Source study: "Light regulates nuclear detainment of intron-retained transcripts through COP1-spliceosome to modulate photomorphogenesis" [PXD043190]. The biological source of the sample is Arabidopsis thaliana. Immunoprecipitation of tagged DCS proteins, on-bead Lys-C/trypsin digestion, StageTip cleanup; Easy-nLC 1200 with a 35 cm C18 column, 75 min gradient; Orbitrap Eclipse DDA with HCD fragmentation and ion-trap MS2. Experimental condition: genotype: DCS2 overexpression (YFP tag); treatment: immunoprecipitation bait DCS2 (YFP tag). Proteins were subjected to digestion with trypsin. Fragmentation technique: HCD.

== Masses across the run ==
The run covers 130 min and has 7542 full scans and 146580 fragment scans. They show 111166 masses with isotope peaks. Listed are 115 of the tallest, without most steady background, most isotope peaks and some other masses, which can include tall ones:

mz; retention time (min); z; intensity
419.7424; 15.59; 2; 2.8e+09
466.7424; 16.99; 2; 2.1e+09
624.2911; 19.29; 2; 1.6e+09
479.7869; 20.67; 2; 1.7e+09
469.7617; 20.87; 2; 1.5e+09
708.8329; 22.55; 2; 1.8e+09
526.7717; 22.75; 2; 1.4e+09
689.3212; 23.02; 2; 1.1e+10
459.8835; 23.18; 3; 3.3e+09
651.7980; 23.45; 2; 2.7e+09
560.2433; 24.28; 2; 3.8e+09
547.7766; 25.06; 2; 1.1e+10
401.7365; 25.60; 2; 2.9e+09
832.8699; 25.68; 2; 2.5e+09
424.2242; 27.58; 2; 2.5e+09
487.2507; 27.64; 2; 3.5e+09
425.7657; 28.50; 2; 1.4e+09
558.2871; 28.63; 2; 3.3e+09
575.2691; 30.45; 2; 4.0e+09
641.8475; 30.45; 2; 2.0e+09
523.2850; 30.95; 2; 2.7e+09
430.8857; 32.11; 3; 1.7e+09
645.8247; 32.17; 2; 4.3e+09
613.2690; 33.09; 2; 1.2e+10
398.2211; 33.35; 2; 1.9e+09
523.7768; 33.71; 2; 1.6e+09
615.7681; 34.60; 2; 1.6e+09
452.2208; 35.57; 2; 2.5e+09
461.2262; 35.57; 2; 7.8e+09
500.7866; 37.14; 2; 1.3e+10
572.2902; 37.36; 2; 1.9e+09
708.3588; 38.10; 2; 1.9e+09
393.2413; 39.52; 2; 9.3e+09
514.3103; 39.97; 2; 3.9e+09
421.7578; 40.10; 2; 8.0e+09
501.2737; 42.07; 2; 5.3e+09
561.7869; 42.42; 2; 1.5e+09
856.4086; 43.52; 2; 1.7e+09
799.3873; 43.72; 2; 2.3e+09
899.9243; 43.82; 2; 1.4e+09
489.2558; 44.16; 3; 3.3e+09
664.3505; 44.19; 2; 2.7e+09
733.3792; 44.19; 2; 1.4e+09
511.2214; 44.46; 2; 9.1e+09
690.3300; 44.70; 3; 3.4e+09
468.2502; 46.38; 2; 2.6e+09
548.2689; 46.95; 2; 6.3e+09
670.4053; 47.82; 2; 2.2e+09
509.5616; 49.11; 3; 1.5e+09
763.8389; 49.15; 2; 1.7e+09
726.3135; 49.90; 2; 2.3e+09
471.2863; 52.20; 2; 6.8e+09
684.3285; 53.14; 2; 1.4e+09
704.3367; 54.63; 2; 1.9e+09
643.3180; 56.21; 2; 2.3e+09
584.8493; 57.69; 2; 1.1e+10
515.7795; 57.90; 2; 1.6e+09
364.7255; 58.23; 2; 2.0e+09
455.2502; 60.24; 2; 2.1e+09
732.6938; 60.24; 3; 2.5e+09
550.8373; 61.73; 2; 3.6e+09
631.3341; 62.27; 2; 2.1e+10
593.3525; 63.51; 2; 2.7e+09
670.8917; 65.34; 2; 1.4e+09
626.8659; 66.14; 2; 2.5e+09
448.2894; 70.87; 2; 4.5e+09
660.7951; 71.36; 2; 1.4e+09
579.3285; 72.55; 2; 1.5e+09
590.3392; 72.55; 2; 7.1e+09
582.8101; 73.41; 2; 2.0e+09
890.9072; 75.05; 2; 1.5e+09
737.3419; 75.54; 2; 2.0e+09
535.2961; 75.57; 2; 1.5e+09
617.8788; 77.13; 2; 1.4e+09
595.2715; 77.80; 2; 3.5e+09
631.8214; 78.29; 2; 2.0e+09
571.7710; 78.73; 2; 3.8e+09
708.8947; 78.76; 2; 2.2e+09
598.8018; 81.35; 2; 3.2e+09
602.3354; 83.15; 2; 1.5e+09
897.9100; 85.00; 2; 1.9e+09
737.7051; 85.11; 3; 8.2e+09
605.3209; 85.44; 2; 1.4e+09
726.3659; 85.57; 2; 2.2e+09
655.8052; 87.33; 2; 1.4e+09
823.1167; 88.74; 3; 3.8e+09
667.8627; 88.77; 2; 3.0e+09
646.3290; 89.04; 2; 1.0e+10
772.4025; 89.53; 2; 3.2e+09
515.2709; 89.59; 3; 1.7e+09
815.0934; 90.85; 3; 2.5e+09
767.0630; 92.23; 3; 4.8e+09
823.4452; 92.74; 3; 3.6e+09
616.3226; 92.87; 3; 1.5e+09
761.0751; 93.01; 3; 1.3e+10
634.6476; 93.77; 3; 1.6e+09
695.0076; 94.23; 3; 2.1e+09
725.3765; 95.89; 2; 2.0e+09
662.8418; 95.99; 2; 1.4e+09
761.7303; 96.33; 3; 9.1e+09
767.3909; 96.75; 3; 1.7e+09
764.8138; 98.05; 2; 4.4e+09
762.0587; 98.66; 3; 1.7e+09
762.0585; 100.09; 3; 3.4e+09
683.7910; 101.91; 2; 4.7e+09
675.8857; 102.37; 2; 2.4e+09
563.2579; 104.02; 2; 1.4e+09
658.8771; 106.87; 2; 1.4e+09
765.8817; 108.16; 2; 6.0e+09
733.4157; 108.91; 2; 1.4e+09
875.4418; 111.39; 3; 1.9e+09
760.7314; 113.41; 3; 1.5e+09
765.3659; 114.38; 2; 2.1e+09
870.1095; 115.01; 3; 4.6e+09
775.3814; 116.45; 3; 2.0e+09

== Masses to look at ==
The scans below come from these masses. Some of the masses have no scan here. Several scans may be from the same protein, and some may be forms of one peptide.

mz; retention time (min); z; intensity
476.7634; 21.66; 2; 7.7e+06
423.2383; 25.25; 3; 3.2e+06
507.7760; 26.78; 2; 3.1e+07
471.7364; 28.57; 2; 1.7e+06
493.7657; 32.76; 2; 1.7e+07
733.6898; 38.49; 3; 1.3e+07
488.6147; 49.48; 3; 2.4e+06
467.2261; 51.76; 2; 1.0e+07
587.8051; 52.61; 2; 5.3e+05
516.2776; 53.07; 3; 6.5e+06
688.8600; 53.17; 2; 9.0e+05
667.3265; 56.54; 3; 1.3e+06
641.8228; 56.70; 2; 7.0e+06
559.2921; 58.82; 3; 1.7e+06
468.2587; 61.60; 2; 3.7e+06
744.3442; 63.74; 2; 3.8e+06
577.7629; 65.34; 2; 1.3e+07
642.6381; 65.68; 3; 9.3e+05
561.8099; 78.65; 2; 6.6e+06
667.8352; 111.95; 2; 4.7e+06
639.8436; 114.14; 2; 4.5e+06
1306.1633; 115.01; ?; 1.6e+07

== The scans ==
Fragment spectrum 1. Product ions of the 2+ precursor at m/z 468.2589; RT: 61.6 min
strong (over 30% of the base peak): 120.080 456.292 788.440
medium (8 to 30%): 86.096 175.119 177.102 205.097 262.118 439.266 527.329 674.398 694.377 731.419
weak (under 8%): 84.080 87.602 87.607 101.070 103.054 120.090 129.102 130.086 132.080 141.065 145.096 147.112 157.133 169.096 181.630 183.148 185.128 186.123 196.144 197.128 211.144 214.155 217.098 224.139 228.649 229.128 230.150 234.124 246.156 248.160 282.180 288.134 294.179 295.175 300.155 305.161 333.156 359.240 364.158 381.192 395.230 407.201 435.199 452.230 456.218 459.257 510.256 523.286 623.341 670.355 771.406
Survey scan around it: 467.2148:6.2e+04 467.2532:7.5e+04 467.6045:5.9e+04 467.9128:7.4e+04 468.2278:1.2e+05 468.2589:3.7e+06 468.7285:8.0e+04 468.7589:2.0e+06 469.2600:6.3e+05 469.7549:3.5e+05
Suggested sequence: FGGFAPIAR
Probability correct: 99%
Could also be: none found
Ion assignments:
y1 175.119
y2 246.156
y3 359.240
y4 456.292
y4 2+ 228.649
y5 527.329
y6 674.398
y7 731.419
y8 788.440
b2 205.097
b3 262.118
y2-NH3 229.128
y4-NH3 439.266
a2 177.102
a3 234.124
p-H2O 2+ 459.257
int IA-CO 157.133
int AP 169.096
int PI-CO 183.148
int IA 185.128
int PI 211.144
int API 282.180
int GGFA 333.156
imm L/I 86.096
imm F 120.080

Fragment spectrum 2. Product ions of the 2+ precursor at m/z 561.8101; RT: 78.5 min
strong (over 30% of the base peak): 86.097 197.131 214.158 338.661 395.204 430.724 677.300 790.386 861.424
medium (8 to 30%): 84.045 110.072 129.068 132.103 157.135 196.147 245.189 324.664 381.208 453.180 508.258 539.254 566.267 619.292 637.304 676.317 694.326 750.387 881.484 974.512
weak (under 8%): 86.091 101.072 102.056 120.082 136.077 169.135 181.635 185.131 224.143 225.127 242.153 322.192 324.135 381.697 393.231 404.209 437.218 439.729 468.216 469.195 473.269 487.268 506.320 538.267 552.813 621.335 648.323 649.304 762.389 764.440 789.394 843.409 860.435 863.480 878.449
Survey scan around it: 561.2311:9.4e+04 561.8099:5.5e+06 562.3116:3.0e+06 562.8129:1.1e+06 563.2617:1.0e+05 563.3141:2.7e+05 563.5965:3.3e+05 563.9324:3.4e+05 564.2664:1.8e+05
Suggested sequence: QIEDAHIAIL
Probability correct: 99%
Could also be: none found
Ion assignments:
y1 132.103
y2 245.189
y8 881.484
b2 242.153
b6 694.326
b7 2+ 404.209
b8 878.449
b8 2+ 439.729
y8-H2O 863.480
b2-H2O 224.143
b2-NH3 225.127
b4-H2O 468.216
b4-NH3 469.195
b5-H2O 539.254
b6-H2O 676.317
b6-NH3 677.300
b6-H2O 2+ 338.661
b7-H2O 789.394
b7-NH3 790.386
b7-H2O 2+ 395.204
b8-H2O 860.435
b8-NH3 861.424
b8-H2O 2+ 430.724
b9-NH3 974.512
b9-H2O 2+ 487.268
a1 101.072
a2 214.158
p-H2O 2+ 552.813
int IA-CO 157.135
int IA 185.131
int AHI 322.192
int DAH 324.135
int AHIA 393.231
int DAHI 437.218
int EDAH 453.180
imm E-H2O 84.045
imm L/I 86.097
imm E 102.056
imm H 110.072

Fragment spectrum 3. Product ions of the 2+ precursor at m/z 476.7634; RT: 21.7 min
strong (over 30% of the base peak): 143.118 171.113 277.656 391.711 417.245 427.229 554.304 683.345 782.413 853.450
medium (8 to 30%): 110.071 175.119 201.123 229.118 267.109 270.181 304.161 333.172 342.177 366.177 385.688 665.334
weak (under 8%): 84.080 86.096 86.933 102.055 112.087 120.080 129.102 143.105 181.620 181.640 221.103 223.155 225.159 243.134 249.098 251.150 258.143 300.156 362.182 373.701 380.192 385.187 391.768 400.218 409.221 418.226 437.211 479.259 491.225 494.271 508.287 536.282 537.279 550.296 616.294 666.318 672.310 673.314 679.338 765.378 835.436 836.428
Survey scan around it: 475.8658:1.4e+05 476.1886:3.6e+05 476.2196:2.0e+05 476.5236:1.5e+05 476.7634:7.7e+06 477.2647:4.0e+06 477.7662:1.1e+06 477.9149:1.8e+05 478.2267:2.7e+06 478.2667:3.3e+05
Suggested sequence: VAVEHLER
Probability correct: 99%
Could also be: none found
Ion assignments:
y1 175.119
y2 304.161
y3 417.245
y4 554.304
y4 2+ 277.656
y5 683.345
y5 2+ 342.177
y6 782.413
y6 2+ 391.711
y7 853.450
y7 2+ 427.229
b2 171.113
b3 270.181
b5 536.282
y3-NH3 400.218
y4-NH3 537.279
y5-H2O 665.334
y5-NH3 666.318
y5-H2O 2+ 333.172
y7-H2O 835.436
y7-NH3 836.428
y7-H2O 2+ 418.226
a2 143.118
a5 508.287
int VE-CO 201.123
int HL-CO 223.155
int VE 229.118
int LE 243.134
int EH-H2O 249.098
int HL 251.150
int EH 267.109
int AVE 300.156
int EHL-H2O 362.182
int VEH 366.177
int EHL 380.192
int AVEH 437.211
int VEHL 479.259
imm L/I 86.096
imm E 102.055
imm H 110.071
imm R-NH3 112.087

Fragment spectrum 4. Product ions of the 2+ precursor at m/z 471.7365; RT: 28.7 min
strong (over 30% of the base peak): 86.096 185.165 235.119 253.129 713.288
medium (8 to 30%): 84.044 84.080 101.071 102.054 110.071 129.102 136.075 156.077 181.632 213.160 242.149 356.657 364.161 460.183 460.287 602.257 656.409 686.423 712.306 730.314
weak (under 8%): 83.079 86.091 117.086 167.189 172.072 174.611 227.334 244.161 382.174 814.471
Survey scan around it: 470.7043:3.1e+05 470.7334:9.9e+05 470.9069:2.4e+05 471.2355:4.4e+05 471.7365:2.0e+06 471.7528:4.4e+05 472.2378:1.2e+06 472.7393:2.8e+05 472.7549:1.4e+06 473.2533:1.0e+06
Suggested sequence: VIQGYEPH
Probability correct: 99%
Could also be: none found
Ion assignments:
y1 156.077
y2 253.129
y3 382.174
y5 602.257
y6 730.314
b2 213.160
y2-H2O 235.119
y3-H2O 364.161
y6-H2O 712.306
y6-NH3 713.288
y6-H2O 2+ 356.657
a2 185.165
int IQ 242.149
imm E-H2O 84.044
imm L/I 86.096
imm Q 101.071
imm E 102.054
imm H 110.071
imm Y 136.075

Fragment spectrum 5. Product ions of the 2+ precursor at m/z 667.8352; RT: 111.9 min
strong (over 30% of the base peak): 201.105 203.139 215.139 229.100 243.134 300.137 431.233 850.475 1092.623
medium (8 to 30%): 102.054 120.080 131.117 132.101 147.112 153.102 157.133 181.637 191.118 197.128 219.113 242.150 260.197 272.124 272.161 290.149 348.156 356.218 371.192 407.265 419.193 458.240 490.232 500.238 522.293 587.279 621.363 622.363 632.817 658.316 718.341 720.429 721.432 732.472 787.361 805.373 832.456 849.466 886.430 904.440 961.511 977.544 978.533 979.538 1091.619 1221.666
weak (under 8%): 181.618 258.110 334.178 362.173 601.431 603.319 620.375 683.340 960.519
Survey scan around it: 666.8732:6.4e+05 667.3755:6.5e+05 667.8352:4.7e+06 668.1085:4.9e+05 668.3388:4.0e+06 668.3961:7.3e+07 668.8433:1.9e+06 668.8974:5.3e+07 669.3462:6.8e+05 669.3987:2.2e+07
Suggested sequence: AFAEALDSVPMAL
Probability correct: 99%
Could also be: none found
Ion assignments:
y1 132.101
y2 203.139
y3 334.178
y4 431.233
b2 219.113
b3 290.149
b4 419.193
b5 490.232
b6 603.319
b7 718.341
b8 805.373
b9 904.440
b2-H2O 201.105
b8-H2O 787.361
b9-H2O 886.430
a2 191.118
int AEA 272.124
int PMA 300.137
int FAE 348.156
imm E 102.054
imm F 120.080

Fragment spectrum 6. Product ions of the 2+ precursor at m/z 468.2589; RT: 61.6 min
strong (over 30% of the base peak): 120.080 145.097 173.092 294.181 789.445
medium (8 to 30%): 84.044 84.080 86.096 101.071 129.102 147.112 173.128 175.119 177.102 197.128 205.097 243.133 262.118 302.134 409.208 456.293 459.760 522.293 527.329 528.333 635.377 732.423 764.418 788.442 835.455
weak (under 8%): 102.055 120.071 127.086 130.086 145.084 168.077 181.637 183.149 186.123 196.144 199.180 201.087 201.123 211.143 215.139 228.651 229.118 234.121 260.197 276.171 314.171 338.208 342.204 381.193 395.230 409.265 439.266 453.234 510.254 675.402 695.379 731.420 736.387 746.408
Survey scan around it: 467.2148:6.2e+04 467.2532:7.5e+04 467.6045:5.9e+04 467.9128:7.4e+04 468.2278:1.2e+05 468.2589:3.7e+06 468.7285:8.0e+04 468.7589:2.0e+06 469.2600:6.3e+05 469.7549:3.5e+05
Same precursor as scan 1 and at about the same time. Recurring here: scan 1's b2, b3, y1, y4, y4 2+, y5, y7 and y8.
Suggested sequence: FGGFAPIAR
Probability correct: 99%
Could also be: none found
Ion assignments:
y1 175.119
y4 456.293
y4 2+ 228.651
y5 527.329
y7 731.420
y8 788.442
b2 205.097
b3 262.118
y4-NH3 439.266
a2 177.102
a3 234.121
imm L/I 86.096
imm F 120.080

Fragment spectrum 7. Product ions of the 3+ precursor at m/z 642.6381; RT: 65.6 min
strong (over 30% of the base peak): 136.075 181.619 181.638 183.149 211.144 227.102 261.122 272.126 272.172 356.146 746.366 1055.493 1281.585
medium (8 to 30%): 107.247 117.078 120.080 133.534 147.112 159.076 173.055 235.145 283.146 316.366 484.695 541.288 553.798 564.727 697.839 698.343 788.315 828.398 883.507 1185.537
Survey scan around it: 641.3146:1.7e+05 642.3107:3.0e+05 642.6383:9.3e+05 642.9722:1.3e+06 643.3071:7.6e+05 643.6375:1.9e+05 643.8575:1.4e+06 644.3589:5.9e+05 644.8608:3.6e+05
Suggested sequence: GDVYPLPEEQQEWAHK
Probability correct: 99%
Could also be: none found
Ion assignments:
y1 147.112
y4 541.288
y8 1055.493
y10 1281.585
y11 2+ 697.839
y12 2+ 746.366
b2 173.055
b3 272.126
int PEE 356.146
imm Y 136.075
y11 2+ isotope 698.343

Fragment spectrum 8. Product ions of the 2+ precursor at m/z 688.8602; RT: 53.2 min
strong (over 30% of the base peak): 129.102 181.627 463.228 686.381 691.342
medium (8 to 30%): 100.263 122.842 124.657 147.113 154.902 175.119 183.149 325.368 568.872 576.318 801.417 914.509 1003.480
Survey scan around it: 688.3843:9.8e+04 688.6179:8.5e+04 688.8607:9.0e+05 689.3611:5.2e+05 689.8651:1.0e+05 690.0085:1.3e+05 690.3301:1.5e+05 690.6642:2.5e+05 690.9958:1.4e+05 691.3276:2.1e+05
Suggested sequence: PLDHIDPSQVQK
Probability correct: 90%
Could also be: none found
Ion assignments:
y1 147.113
y6 686.381
y7 801.417
y8 914.509
b4 463.228
b5 576.318
b6 691.342
b9 1003.480
y1-H2O 129.102
a2 183.149

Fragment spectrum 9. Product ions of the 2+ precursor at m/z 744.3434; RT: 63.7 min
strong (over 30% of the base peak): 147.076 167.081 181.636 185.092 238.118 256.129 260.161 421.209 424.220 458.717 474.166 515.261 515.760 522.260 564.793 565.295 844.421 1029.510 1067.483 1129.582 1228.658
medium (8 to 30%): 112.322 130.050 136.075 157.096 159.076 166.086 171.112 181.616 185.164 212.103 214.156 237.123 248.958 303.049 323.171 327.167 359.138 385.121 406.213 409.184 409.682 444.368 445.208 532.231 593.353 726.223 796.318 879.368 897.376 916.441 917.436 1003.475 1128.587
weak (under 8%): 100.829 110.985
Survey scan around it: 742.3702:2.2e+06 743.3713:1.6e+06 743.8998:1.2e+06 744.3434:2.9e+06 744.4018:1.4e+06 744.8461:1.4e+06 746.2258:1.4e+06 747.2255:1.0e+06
Suggested sequence: VAPNM[Oxidation]DPPQTPSAF
Probability correct: 85%
Could also be: none found
Ion assignments:
y1 166.086
y2 237.123
y4 421.209
y5 522.260
y8 844.421
b2 171.112
b10 1067.483

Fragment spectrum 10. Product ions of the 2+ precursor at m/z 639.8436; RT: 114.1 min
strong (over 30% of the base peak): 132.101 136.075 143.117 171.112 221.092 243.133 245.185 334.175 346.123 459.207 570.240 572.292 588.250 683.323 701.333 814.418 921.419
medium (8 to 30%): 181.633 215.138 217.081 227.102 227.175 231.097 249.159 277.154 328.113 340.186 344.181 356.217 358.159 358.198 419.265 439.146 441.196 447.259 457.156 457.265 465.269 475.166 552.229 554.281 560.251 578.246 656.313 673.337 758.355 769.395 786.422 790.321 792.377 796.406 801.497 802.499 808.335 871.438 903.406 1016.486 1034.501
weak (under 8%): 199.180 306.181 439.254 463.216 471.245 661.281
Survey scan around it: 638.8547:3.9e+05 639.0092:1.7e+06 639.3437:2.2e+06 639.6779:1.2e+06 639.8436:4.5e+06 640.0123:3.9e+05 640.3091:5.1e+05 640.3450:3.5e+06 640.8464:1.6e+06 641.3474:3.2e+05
Suggested sequence: LEDTELIYGIL
Probability correct: 99%
Could also be: none found
Ion assignments:
y1 132.101
y2 245.185
y4 465.269
b2 243.133
b3 358.159
b4 459.207
b5 588.250
b6 701.333
b7 814.418
b9 1034.501
y2-H2O 227.175
y4-H2O 447.259
b4-H2O 441.196
b5-H2O 570.240
b6-H2O 683.323
b7-H2O 796.406
b9-H2O 1016.486
a2 215.138
a5 560.251
a6 673.337
a7 786.422
int GI-CO 143.117
int GI 171.112
int DT 217.081
int YG 221.092
int TE 231.097
int IY-CO 249.159
int IY 277.154
int EDT-H2O 328.113
int IYG 334.175
int TEL 344.181
int EDT 346.123
int ELI 356.217
int TELI 457.265
int EDTE 475.166
imm Y 136.075

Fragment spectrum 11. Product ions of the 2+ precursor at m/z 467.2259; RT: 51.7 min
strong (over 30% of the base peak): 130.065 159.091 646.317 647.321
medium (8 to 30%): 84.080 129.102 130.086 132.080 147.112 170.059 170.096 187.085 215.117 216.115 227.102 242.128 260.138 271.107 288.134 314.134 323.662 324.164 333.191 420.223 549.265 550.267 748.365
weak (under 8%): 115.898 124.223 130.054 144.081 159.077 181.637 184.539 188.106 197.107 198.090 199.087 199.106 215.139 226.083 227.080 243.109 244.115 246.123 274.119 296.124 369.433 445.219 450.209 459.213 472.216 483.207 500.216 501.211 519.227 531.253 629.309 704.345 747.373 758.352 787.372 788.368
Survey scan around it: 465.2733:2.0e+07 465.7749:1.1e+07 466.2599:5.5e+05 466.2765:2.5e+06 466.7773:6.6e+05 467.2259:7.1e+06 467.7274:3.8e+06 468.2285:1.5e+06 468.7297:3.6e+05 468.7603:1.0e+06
Suggested sequence: WTPESWK
Probability correct: 99%
Could also be: none found
Ion assignments:
y1 147.112
y2 333.191
y3 420.223
y4 549.265
y5 646.317
y5 2+ 323.662
b2 288.134
y1-H2O 129.102
y1-NH3 130.086
y4-H2O 531.253
a2 260.138
int PES-H2O 296.124
int PES 314.134
int PESW 500.216
imm K-NH3 84.080
imm W 159.091

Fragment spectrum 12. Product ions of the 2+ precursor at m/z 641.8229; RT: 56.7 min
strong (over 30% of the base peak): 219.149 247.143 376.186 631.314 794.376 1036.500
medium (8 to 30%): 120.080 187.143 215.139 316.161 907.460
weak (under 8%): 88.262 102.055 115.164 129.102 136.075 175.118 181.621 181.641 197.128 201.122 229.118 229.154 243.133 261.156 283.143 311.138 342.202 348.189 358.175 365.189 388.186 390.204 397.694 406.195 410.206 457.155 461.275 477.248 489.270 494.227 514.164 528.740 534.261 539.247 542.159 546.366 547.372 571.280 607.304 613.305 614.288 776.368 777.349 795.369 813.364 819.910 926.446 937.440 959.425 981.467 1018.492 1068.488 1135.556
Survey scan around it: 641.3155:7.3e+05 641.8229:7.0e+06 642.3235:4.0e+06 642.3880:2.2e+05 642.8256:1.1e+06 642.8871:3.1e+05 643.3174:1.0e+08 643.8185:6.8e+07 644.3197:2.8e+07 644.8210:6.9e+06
Suggested sequence: FVEIYPGSNTR
Probability correct: 99%
Could also be: none found
Ion assignments:
y1 175.118
y5 534.261
y6 631.314
y6 2+ 316.161
y7 794.376
y7 2+ 397.694
y8 907.460
y9 1036.500
b2 247.143
b3 376.186
b4 489.270
y6-H2O 613.305
y6-NH3 614.288
y7-H2O 776.368
y7-NH3 777.349
y9-H2O 1018.492
b3-H2O 358.175
a2 219.149
a3 348.189
a4 461.275
int VE-CO 201.122
int EI-CO 215.139
int VE 229.118
int EI 243.133
int VEI 342.202
int EIY-H2O 388.186
int EIY 406.195
imm E 102.055
imm F 120.080
imm Y 136.075

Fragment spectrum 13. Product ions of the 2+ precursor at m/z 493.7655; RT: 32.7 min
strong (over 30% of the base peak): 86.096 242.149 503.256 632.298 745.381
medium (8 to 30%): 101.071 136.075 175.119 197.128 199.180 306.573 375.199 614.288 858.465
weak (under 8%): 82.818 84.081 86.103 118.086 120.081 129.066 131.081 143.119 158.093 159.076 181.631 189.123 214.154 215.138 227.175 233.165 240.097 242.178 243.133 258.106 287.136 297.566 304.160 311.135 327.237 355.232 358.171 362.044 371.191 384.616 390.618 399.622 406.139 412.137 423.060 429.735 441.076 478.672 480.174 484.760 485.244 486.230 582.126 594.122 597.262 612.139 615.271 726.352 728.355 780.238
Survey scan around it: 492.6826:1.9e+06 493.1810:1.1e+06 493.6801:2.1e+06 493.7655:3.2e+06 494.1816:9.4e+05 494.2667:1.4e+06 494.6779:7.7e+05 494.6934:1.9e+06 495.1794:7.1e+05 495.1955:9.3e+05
Suggested sequence: GALLEQAER
Probability correct: 99%
Could also be: none found
Ion assignments:
y1 175.119
y2 304.160
y3 375.199
y4 503.256
y5 632.298
y6 745.381
y7 858.465
y7 2+ 429.735
b2 129.066
b3 242.149
b4 355.232
y1-NH3 158.093
y2-NH3 287.136
y3-NH3 358.171
y4-H2O 485.244
y4-NH3 486.230
y5-H2O 614.288
y5-NH3 615.271
y6-NH3 728.355
a2 101.071
a3 214.154
a4 327.237
p-H2O 2+ 484.760
int LL-CO 199.180
int LE-CO 215.138
int LL 227.175
int EQ-H2O 240.097
int LE 243.133
int EQ 258.106
int LEQ 371.191
imm L/I 86.096

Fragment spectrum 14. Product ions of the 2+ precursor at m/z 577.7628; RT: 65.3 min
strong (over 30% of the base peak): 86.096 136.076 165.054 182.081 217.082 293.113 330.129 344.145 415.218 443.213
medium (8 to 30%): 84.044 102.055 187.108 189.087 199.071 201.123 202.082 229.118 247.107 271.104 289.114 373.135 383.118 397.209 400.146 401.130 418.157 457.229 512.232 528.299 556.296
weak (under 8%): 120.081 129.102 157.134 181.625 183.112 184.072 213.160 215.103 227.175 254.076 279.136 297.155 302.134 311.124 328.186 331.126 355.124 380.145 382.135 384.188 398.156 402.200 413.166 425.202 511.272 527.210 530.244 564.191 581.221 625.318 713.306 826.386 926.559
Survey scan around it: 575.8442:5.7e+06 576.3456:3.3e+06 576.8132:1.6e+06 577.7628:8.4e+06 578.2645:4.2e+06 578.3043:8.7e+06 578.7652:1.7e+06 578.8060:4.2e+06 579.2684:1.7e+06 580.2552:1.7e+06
Suggested sequence: IDDVISNSEY
Probability correct: 99%
Could also be: none found
Ion assignments:
y1 182.081
y2 311.124
y3 398.156
b2 229.118
b3 344.145
b4 443.213
b5 556.296
y2-H2O 293.113
y3-H2O 380.145
y5-H2O 581.221
b4-H2O 425.202
b6-H2O 625.318
b8-H2O 826.386
a2 201.123
a4 415.218
a5 528.299
int SN-H2O 184.072
int DV-CO 187.108
int SE-CO 189.087
int SE-H2O 199.071
int SN 202.082
int VI 213.160
int DV 215.103
int SE 217.082
int SNS-H2O 271.104
int SNS 289.114
int DVI 328.186
int DDV 330.129
int NSE 331.126
int ISNS 402.200
int SNSE 418.157
imm E-H2O 84.044
imm L/I 86.096
imm E 102.055
imm Y 136.076

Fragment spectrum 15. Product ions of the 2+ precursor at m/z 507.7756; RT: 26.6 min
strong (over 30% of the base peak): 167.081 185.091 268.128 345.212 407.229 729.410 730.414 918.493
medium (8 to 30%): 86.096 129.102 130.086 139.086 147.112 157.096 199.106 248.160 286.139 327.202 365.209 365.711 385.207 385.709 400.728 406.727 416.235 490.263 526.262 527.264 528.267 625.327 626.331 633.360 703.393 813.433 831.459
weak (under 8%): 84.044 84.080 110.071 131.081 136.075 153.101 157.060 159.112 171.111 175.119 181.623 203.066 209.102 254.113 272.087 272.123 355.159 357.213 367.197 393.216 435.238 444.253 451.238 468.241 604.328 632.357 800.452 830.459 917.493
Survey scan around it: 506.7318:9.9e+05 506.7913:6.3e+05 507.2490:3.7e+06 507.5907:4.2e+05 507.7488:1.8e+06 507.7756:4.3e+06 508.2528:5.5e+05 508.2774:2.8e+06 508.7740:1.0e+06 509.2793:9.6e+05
Suggested sequence: PSTPSSIPTK
Probability correct: 99%
Could also be: none found
Ion assignments:
y1 147.112
y2 248.160
y3 345.212
y6 632.357
y7 729.410
y7 2+ 365.209
y8 830.459
y9 917.493
b2 185.091
b3 286.139
y1-H2O 129.102
y1-NH3 130.086
y3-H2O 327.202
y8-NH3 813.433
y8-H2O 2+ 406.727
b2-H2O 167.081
b3-H2O 268.128
a2 157.096
int TP-CO 171.111
int TP 199.106
int PSS-H2O 254.113
int PSS 272.123
int PSSI 385.207
imm K-NH3 84.080
imm L/I 86.096

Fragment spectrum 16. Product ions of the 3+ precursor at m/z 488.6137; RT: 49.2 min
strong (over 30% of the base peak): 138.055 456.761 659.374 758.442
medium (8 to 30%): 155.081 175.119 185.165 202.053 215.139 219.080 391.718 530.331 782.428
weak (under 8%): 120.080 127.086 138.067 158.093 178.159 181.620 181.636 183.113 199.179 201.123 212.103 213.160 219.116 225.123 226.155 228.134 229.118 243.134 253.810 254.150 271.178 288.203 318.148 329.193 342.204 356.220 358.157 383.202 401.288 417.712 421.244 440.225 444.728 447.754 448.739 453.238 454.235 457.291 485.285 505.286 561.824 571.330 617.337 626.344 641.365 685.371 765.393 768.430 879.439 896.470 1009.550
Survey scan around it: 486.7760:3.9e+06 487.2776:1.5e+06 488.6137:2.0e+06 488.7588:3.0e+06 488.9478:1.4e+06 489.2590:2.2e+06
Suggested sequence: LVEILNPNNKPGR
Probability correct: 99%
Could also be: none found
Ion assignments:
y1 175.119
y3 329.193
y4 457.291
y5 571.330
y6 685.371
y7 782.428
y7 2+ 391.718
y8 896.470
y8 2+ 448.739
y9 1009.550
y9 2+ 505.286
y10 2+ 561.824
y11 2+ 626.344
b2 213.160
b3 342.204
y1-NH3 158.093
y7-NH3 765.393
y7-NH3 2+ 383.202
y8-NH3 879.439
y8-NH3 2+ 440.225
y11-H2O 2+ 617.337
a2 185.165
int EIL 356.220
Further peaks fit a co-eluting peptide: AM[Oxidation]VEELLR/2 at m/z 488.76, with b2 219.080, y2 288.203, b3 318.148, y3 401.288, y4 530.331, y5 659.374, y6 758.442

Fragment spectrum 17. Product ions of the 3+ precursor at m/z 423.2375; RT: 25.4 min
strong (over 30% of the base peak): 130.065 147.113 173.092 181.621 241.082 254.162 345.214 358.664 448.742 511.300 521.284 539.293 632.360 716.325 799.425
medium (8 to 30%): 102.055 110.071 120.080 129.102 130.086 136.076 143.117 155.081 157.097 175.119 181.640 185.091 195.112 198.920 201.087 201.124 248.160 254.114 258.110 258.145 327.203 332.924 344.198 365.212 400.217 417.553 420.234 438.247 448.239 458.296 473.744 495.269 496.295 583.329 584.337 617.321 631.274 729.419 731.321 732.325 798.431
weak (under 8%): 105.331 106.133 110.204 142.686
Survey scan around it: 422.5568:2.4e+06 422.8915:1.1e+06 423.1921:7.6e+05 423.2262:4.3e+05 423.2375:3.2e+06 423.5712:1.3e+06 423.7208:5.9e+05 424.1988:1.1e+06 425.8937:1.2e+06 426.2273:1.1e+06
Against scan 15, this peptide measures about 253.15 Da heavier. The peaks in common include that scan's y1, y2, y3, y6, y7 and y7 2+. Shifted by that mass: that scan's b2 to 438.247 (b4 here), b3 to 539.293 (b5 here).
Suggested sequence: PRPSTPSSIPTK
Probability correct: 99%
Could also be: none found
Ion assignments:
y1 147.113
y2 248.160
y3 345.214
y4 458.296
y6 632.360
y7 729.419
y7 2+ 365.212
b2 254.162
b4 438.247
b5 539.293
y1-H2O 129.102
y1-NH3 130.086
y3-H2O 327.203
b4-H2O 420.234
b5-H2O 521.284
a5 511.300

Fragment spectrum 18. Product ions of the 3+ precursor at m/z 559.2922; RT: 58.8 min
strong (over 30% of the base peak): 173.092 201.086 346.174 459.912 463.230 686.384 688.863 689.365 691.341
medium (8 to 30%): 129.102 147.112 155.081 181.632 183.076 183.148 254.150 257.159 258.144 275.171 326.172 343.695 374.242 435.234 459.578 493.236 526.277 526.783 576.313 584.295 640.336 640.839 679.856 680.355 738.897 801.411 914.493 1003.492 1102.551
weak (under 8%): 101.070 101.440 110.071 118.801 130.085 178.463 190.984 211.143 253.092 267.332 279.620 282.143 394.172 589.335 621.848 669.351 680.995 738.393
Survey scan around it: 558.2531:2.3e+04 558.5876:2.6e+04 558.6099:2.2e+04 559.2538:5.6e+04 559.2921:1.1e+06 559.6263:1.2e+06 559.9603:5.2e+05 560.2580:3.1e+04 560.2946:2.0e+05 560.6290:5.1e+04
Compared with scan 8, the neutral mass is about 299.15 Da heavier. Shared peaks include that scan's y1, y6, y7 and y8.
Suggested sequence: EAVPLDHIDPSQVQK
Probability correct: 99%
Could also be: none found
Ion assignments:
y1 147.112
y2 275.171
y3 374.242
y5 589.335
y6 686.384
y6 2+ 343.695
y7 801.411
y8 914.493
y9 2+ 526.277
y11 2+ 640.336
y12 2+ 688.863
y12 3+ 459.578
y13 2+ 738.393
b2 201.086
y1-H2O 129.102
y1-NH3 130.085
y2-H2O 257.159
y2-NH3 258.144
y6-NH3 669.351
y12-H2O 2+ 679.856
y12-NH3 2+ 680.355
b2-H2O 183.076
b3-H2O 282.143
a2 173.092
int PL-CO 183.148
int PL 211.143
int DH 253.092
int PLD 326.172
int PLDH 463.230
int PLDHI 576.313
int PLDHID 691.341
imm Q 101.070
imm H 110.071
y11 2+ isotope 640.839
y12 2+ isotope 689.365
y13 2+ isotope 738.897

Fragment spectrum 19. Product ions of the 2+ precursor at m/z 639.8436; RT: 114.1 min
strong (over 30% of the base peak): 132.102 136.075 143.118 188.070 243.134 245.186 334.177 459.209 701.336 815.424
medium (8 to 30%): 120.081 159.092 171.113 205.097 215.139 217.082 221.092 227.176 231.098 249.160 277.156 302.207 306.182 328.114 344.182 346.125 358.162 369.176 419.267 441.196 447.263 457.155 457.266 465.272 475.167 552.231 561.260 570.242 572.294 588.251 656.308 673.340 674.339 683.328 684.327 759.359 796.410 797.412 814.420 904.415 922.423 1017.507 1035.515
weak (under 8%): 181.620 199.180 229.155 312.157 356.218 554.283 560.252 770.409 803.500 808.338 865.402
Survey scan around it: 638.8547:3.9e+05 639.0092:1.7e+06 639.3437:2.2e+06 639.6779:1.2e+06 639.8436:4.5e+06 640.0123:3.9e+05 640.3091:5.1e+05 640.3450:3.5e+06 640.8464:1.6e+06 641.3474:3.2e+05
Same precursor as scan 10 and at about the same time. The peaks in common include that scan's b3, b4, b5, b6, b7, y1, y2 and y4.
Suggested sequence: LEDTELIYGIL
Probability correct: 99%
Could also be: none found
Ion assignments:
y1 132.102
y2 245.186
y3 302.207
y4 465.272
b2 243.134
b3 358.162
b4 459.209
b5 588.251
b6 701.336
b7 814.420
y2-H2O 227.176
y4-H2O 447.263
b4-H2O 441.196
b5-H2O 570.242
b6-H2O 683.328
b7-H2O 796.410
a2 215.139
a6 673.340
int GI-CO 143.118
int GI 171.113
int DT 217.082
int YG 221.092
int TE 231.098
int IY-CO 249.160
int IY 277.156
int EDT-H2O 328.114
int IYG 334.177
int TEL 344.182
int EDT 346.125
int ELI 356.218
int TELI 457.266
int EDTE 475.167
imm Y 136.075

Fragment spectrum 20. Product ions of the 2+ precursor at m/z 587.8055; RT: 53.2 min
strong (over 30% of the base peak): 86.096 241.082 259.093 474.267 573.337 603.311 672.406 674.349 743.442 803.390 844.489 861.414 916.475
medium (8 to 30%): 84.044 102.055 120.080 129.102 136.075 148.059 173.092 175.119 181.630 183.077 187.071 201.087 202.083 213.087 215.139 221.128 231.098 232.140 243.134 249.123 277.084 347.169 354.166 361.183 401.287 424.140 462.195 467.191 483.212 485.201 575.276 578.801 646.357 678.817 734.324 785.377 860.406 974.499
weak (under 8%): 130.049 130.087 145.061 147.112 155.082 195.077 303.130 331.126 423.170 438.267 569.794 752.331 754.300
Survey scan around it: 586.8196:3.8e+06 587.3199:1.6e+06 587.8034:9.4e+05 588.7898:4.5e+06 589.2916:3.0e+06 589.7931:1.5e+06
Suggested sequence: SGGETAVGDIIR
Probability correct: 99%
Could also be: none found
Ion assignments:
y1 175.119
y3 401.287
y5 573.337
y6 672.406
y7 743.442
y8 844.489
b2 145.061
b3 202.083
b4 331.126
b6-H2O 485.201
a4 303.130
p-H2O 2+ 578.801
imm E-H2O 84.044
imm L/I 86.096
imm E 102.055

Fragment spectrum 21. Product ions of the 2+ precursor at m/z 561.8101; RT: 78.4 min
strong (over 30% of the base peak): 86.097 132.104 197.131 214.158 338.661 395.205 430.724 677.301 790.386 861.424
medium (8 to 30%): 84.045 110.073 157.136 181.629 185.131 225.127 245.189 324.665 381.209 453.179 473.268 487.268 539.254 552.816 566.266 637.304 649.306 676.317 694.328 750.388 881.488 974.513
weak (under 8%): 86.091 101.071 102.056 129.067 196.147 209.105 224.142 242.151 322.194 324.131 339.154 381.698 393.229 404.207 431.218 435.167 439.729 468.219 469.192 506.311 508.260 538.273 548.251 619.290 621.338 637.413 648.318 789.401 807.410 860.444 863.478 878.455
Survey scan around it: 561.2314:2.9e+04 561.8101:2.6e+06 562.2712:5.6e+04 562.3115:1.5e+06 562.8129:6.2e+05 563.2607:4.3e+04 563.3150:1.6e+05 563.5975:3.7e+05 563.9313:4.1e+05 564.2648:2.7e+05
Same precursor as scan 2 and at about the same time. The peaks in common include that scan's b2, b6, b7 2+, b8, b8 2+, y1, y2 and y8.
Suggested sequence: QIEDAHIAIL
Probability correct: 99%
Could also be: none found
Ion assignments:
y1 132.104
y2 245.189
y6 637.413
y8 881.488
b2 242.151
b6 694.328
b7 807.410
b7 2+ 404.207
b8 878.455
b8 2+ 439.729
y8-H2O 863.478
b2-H2O 224.142
b2-NH3 225.127
b4-H2O 468.219
b4-NH3 469.192
b5-H2O 539.254
b6-H2O 676.317
b6-NH3 677.301
b6-H2O 2+ 338.661
b6-NH3 2+ 339.154
b7-H2O 789.401
b7-NH3 790.386
b7-H2O 2+ 395.205
b8-H2O 860.444
b8-NH3 861.424
b8-H2O 2+ 430.724
b8-NH3 2+ 431.218
b9-NH3 974.513
b9-H2O 2+ 487.268
a1 101.071
a2 214.158
p-H2O 2+ 552.816
int IA-CO 157.136
int IA 185.131
int AH 209.105
int AHI 322.194
int DAH 324.131
int AHIA 393.229
int EDAH 453.179
imm E-H2O 84.045
imm L/I 86.097
imm E 102.056
imm H 110.073

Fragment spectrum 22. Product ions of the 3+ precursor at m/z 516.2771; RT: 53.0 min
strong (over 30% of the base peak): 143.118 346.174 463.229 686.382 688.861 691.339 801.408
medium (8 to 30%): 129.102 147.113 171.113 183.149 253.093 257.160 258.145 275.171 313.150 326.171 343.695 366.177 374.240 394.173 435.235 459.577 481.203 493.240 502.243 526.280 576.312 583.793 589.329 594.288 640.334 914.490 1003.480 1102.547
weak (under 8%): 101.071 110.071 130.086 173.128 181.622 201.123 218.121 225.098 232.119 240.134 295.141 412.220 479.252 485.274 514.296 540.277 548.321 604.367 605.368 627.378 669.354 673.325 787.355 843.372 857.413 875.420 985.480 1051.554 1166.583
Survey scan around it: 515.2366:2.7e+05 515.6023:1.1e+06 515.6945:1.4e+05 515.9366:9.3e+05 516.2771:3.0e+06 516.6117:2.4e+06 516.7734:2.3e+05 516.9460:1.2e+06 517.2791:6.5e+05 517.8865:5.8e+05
Relative to scan 18, this peptide measures about 129.05 Da lighter. Shared peaks include that scan's y6, y6 2+, y7, y8, y9 2+, y11 2+, y12 2+ and y12 3+.
Suggested sequence: AVPLDHIDPSQVQK
Probability correct: 99%
Could also be: none found
Ion assignments:
y1 147.113
y2 275.171
y3 374.240
y5 589.329
y6 686.382
y6 2+ 343.695
y7 801.408
y8 914.490
y9 1051.554
y9 2+ 526.280
y10 1166.583
y10 2+ 583.793
y11 2+ 640.334
y12 2+ 688.861
y12 3+ 459.577
b2 171.113
y1-H2O 129.102
y1-NH3 130.086
y2-H2O 257.160
y2-NH3 258.145
y4-NH3 485.274
y6-NH3 669.354
a2 143.118
int DH-CO 225.098
int DH 253.093
int PSQ-H2O 295.141
int PSQ 313.150
int PLD 326.171
int LDH 366.177
int PSQV 412.220
int PLDH 463.229
int DHID 481.203
int PSQVQ 540.277
int PLDHI 576.312
int PLDHID 691.339
imm Q 101.071
imm H 110.071

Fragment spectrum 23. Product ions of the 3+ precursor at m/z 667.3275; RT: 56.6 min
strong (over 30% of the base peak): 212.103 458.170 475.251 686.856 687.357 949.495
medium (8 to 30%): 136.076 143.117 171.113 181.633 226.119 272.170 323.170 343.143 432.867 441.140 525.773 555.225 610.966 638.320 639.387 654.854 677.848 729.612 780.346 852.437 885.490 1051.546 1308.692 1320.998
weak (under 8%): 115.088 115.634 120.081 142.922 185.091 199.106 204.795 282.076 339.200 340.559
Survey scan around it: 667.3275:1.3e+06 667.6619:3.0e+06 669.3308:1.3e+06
Suggested sequence: VAPNMDPPQTPSAFM[Oxidation]KPR
Probability correct: 90%
Could also be: none found
Ion assignments:
y2 272.170
y7 852.437
y8 949.495
y8 2+ 475.251
y9 2+ 525.773
y11 2+ 638.320
y12 2+ 686.856
b2 171.113
y8-CH4SO 885.490
y12-CH4SO 2+ 654.854
y12-H2O 2+ 677.848
a2 143.117
int PPQ 323.170
int PNM 343.143
int PNMD 458.170
int PNMDP 555.225
imm F 120.081
y12 2+ isotope 687.357

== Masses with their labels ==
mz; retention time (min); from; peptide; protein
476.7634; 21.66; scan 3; VAVEHLER; CCT5
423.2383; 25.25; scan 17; PRPSTPSSIPTK; At5g47030
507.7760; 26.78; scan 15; PSTPSSIPTK; At5g47030
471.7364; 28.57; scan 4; VIQGYEPH; VLN3
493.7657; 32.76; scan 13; GALLEQAER; CCT5
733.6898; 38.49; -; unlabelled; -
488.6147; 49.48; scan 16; LVEILNPNNKPGR; DHS1
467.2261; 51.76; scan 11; WTPESWK; DHS1
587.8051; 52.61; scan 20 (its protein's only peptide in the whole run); SGGETAVGDIIR; PAA1 (rests on one peptide)
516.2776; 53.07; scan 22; AVPLDHIDPSQVQK; At5g47030
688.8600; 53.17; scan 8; PLDHIDPSQVQK; At5g47030
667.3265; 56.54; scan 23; VAPNMDPPQTPSAFM[Oxidation]KPR; At5g47030
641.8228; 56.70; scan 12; FVEIYPGSNTR; PNSL4
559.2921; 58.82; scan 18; EAVPLDHIDPSQVQK; At5g47030
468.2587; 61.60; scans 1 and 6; FGGFAPIAR; VLN3
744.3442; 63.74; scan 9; VAPNM[Oxidation]DPPQTPSAF; At5g47030
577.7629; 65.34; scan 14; IDDVISNSEY; CCT5
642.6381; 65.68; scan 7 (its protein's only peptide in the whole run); GDVYPLPEEQQEWAHK; hypothetical protein (A0A7G2DZW6) (rests on one peptide)
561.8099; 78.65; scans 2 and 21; QIEDAHIAIL; CCT5
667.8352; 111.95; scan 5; AFAEALDSVPMAL; CCT5
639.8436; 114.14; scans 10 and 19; LEDTELIYGIL; CCT5
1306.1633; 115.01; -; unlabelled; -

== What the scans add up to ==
- Scans 1, 4 and 6: 2 peptides of Villin-3 (VLN3, O81645). These scans cover residues 231-239 and 328-335 of its 965 residues.
- Scans 2, 3, 5, 10, 13, 14, 19 and 21: 6 peptides of T-complex protein 1 subunit epsilon (CCT5, O04450). These scans cover residues 110-118, 139-146, 215-225, 238-247, 446-458 and 526-535 of its 535 residues.
- Scans 8, 9, 15, 17, 18, 22 and 23: 7 peptides of ATP synthase subunit delta', mitochondrial (At5g47030, Q96252). These scans cover residues 45-72 and 152-166 of its 203 residues.
- Scans 11 and 16: 2 peptides of Phospho-2-dehydro-3-deoxyheptonate aldolase 1, chloroplastic (DHS1, P29976). These scans cover residues 75-81 and 373-385 of its 525 residues.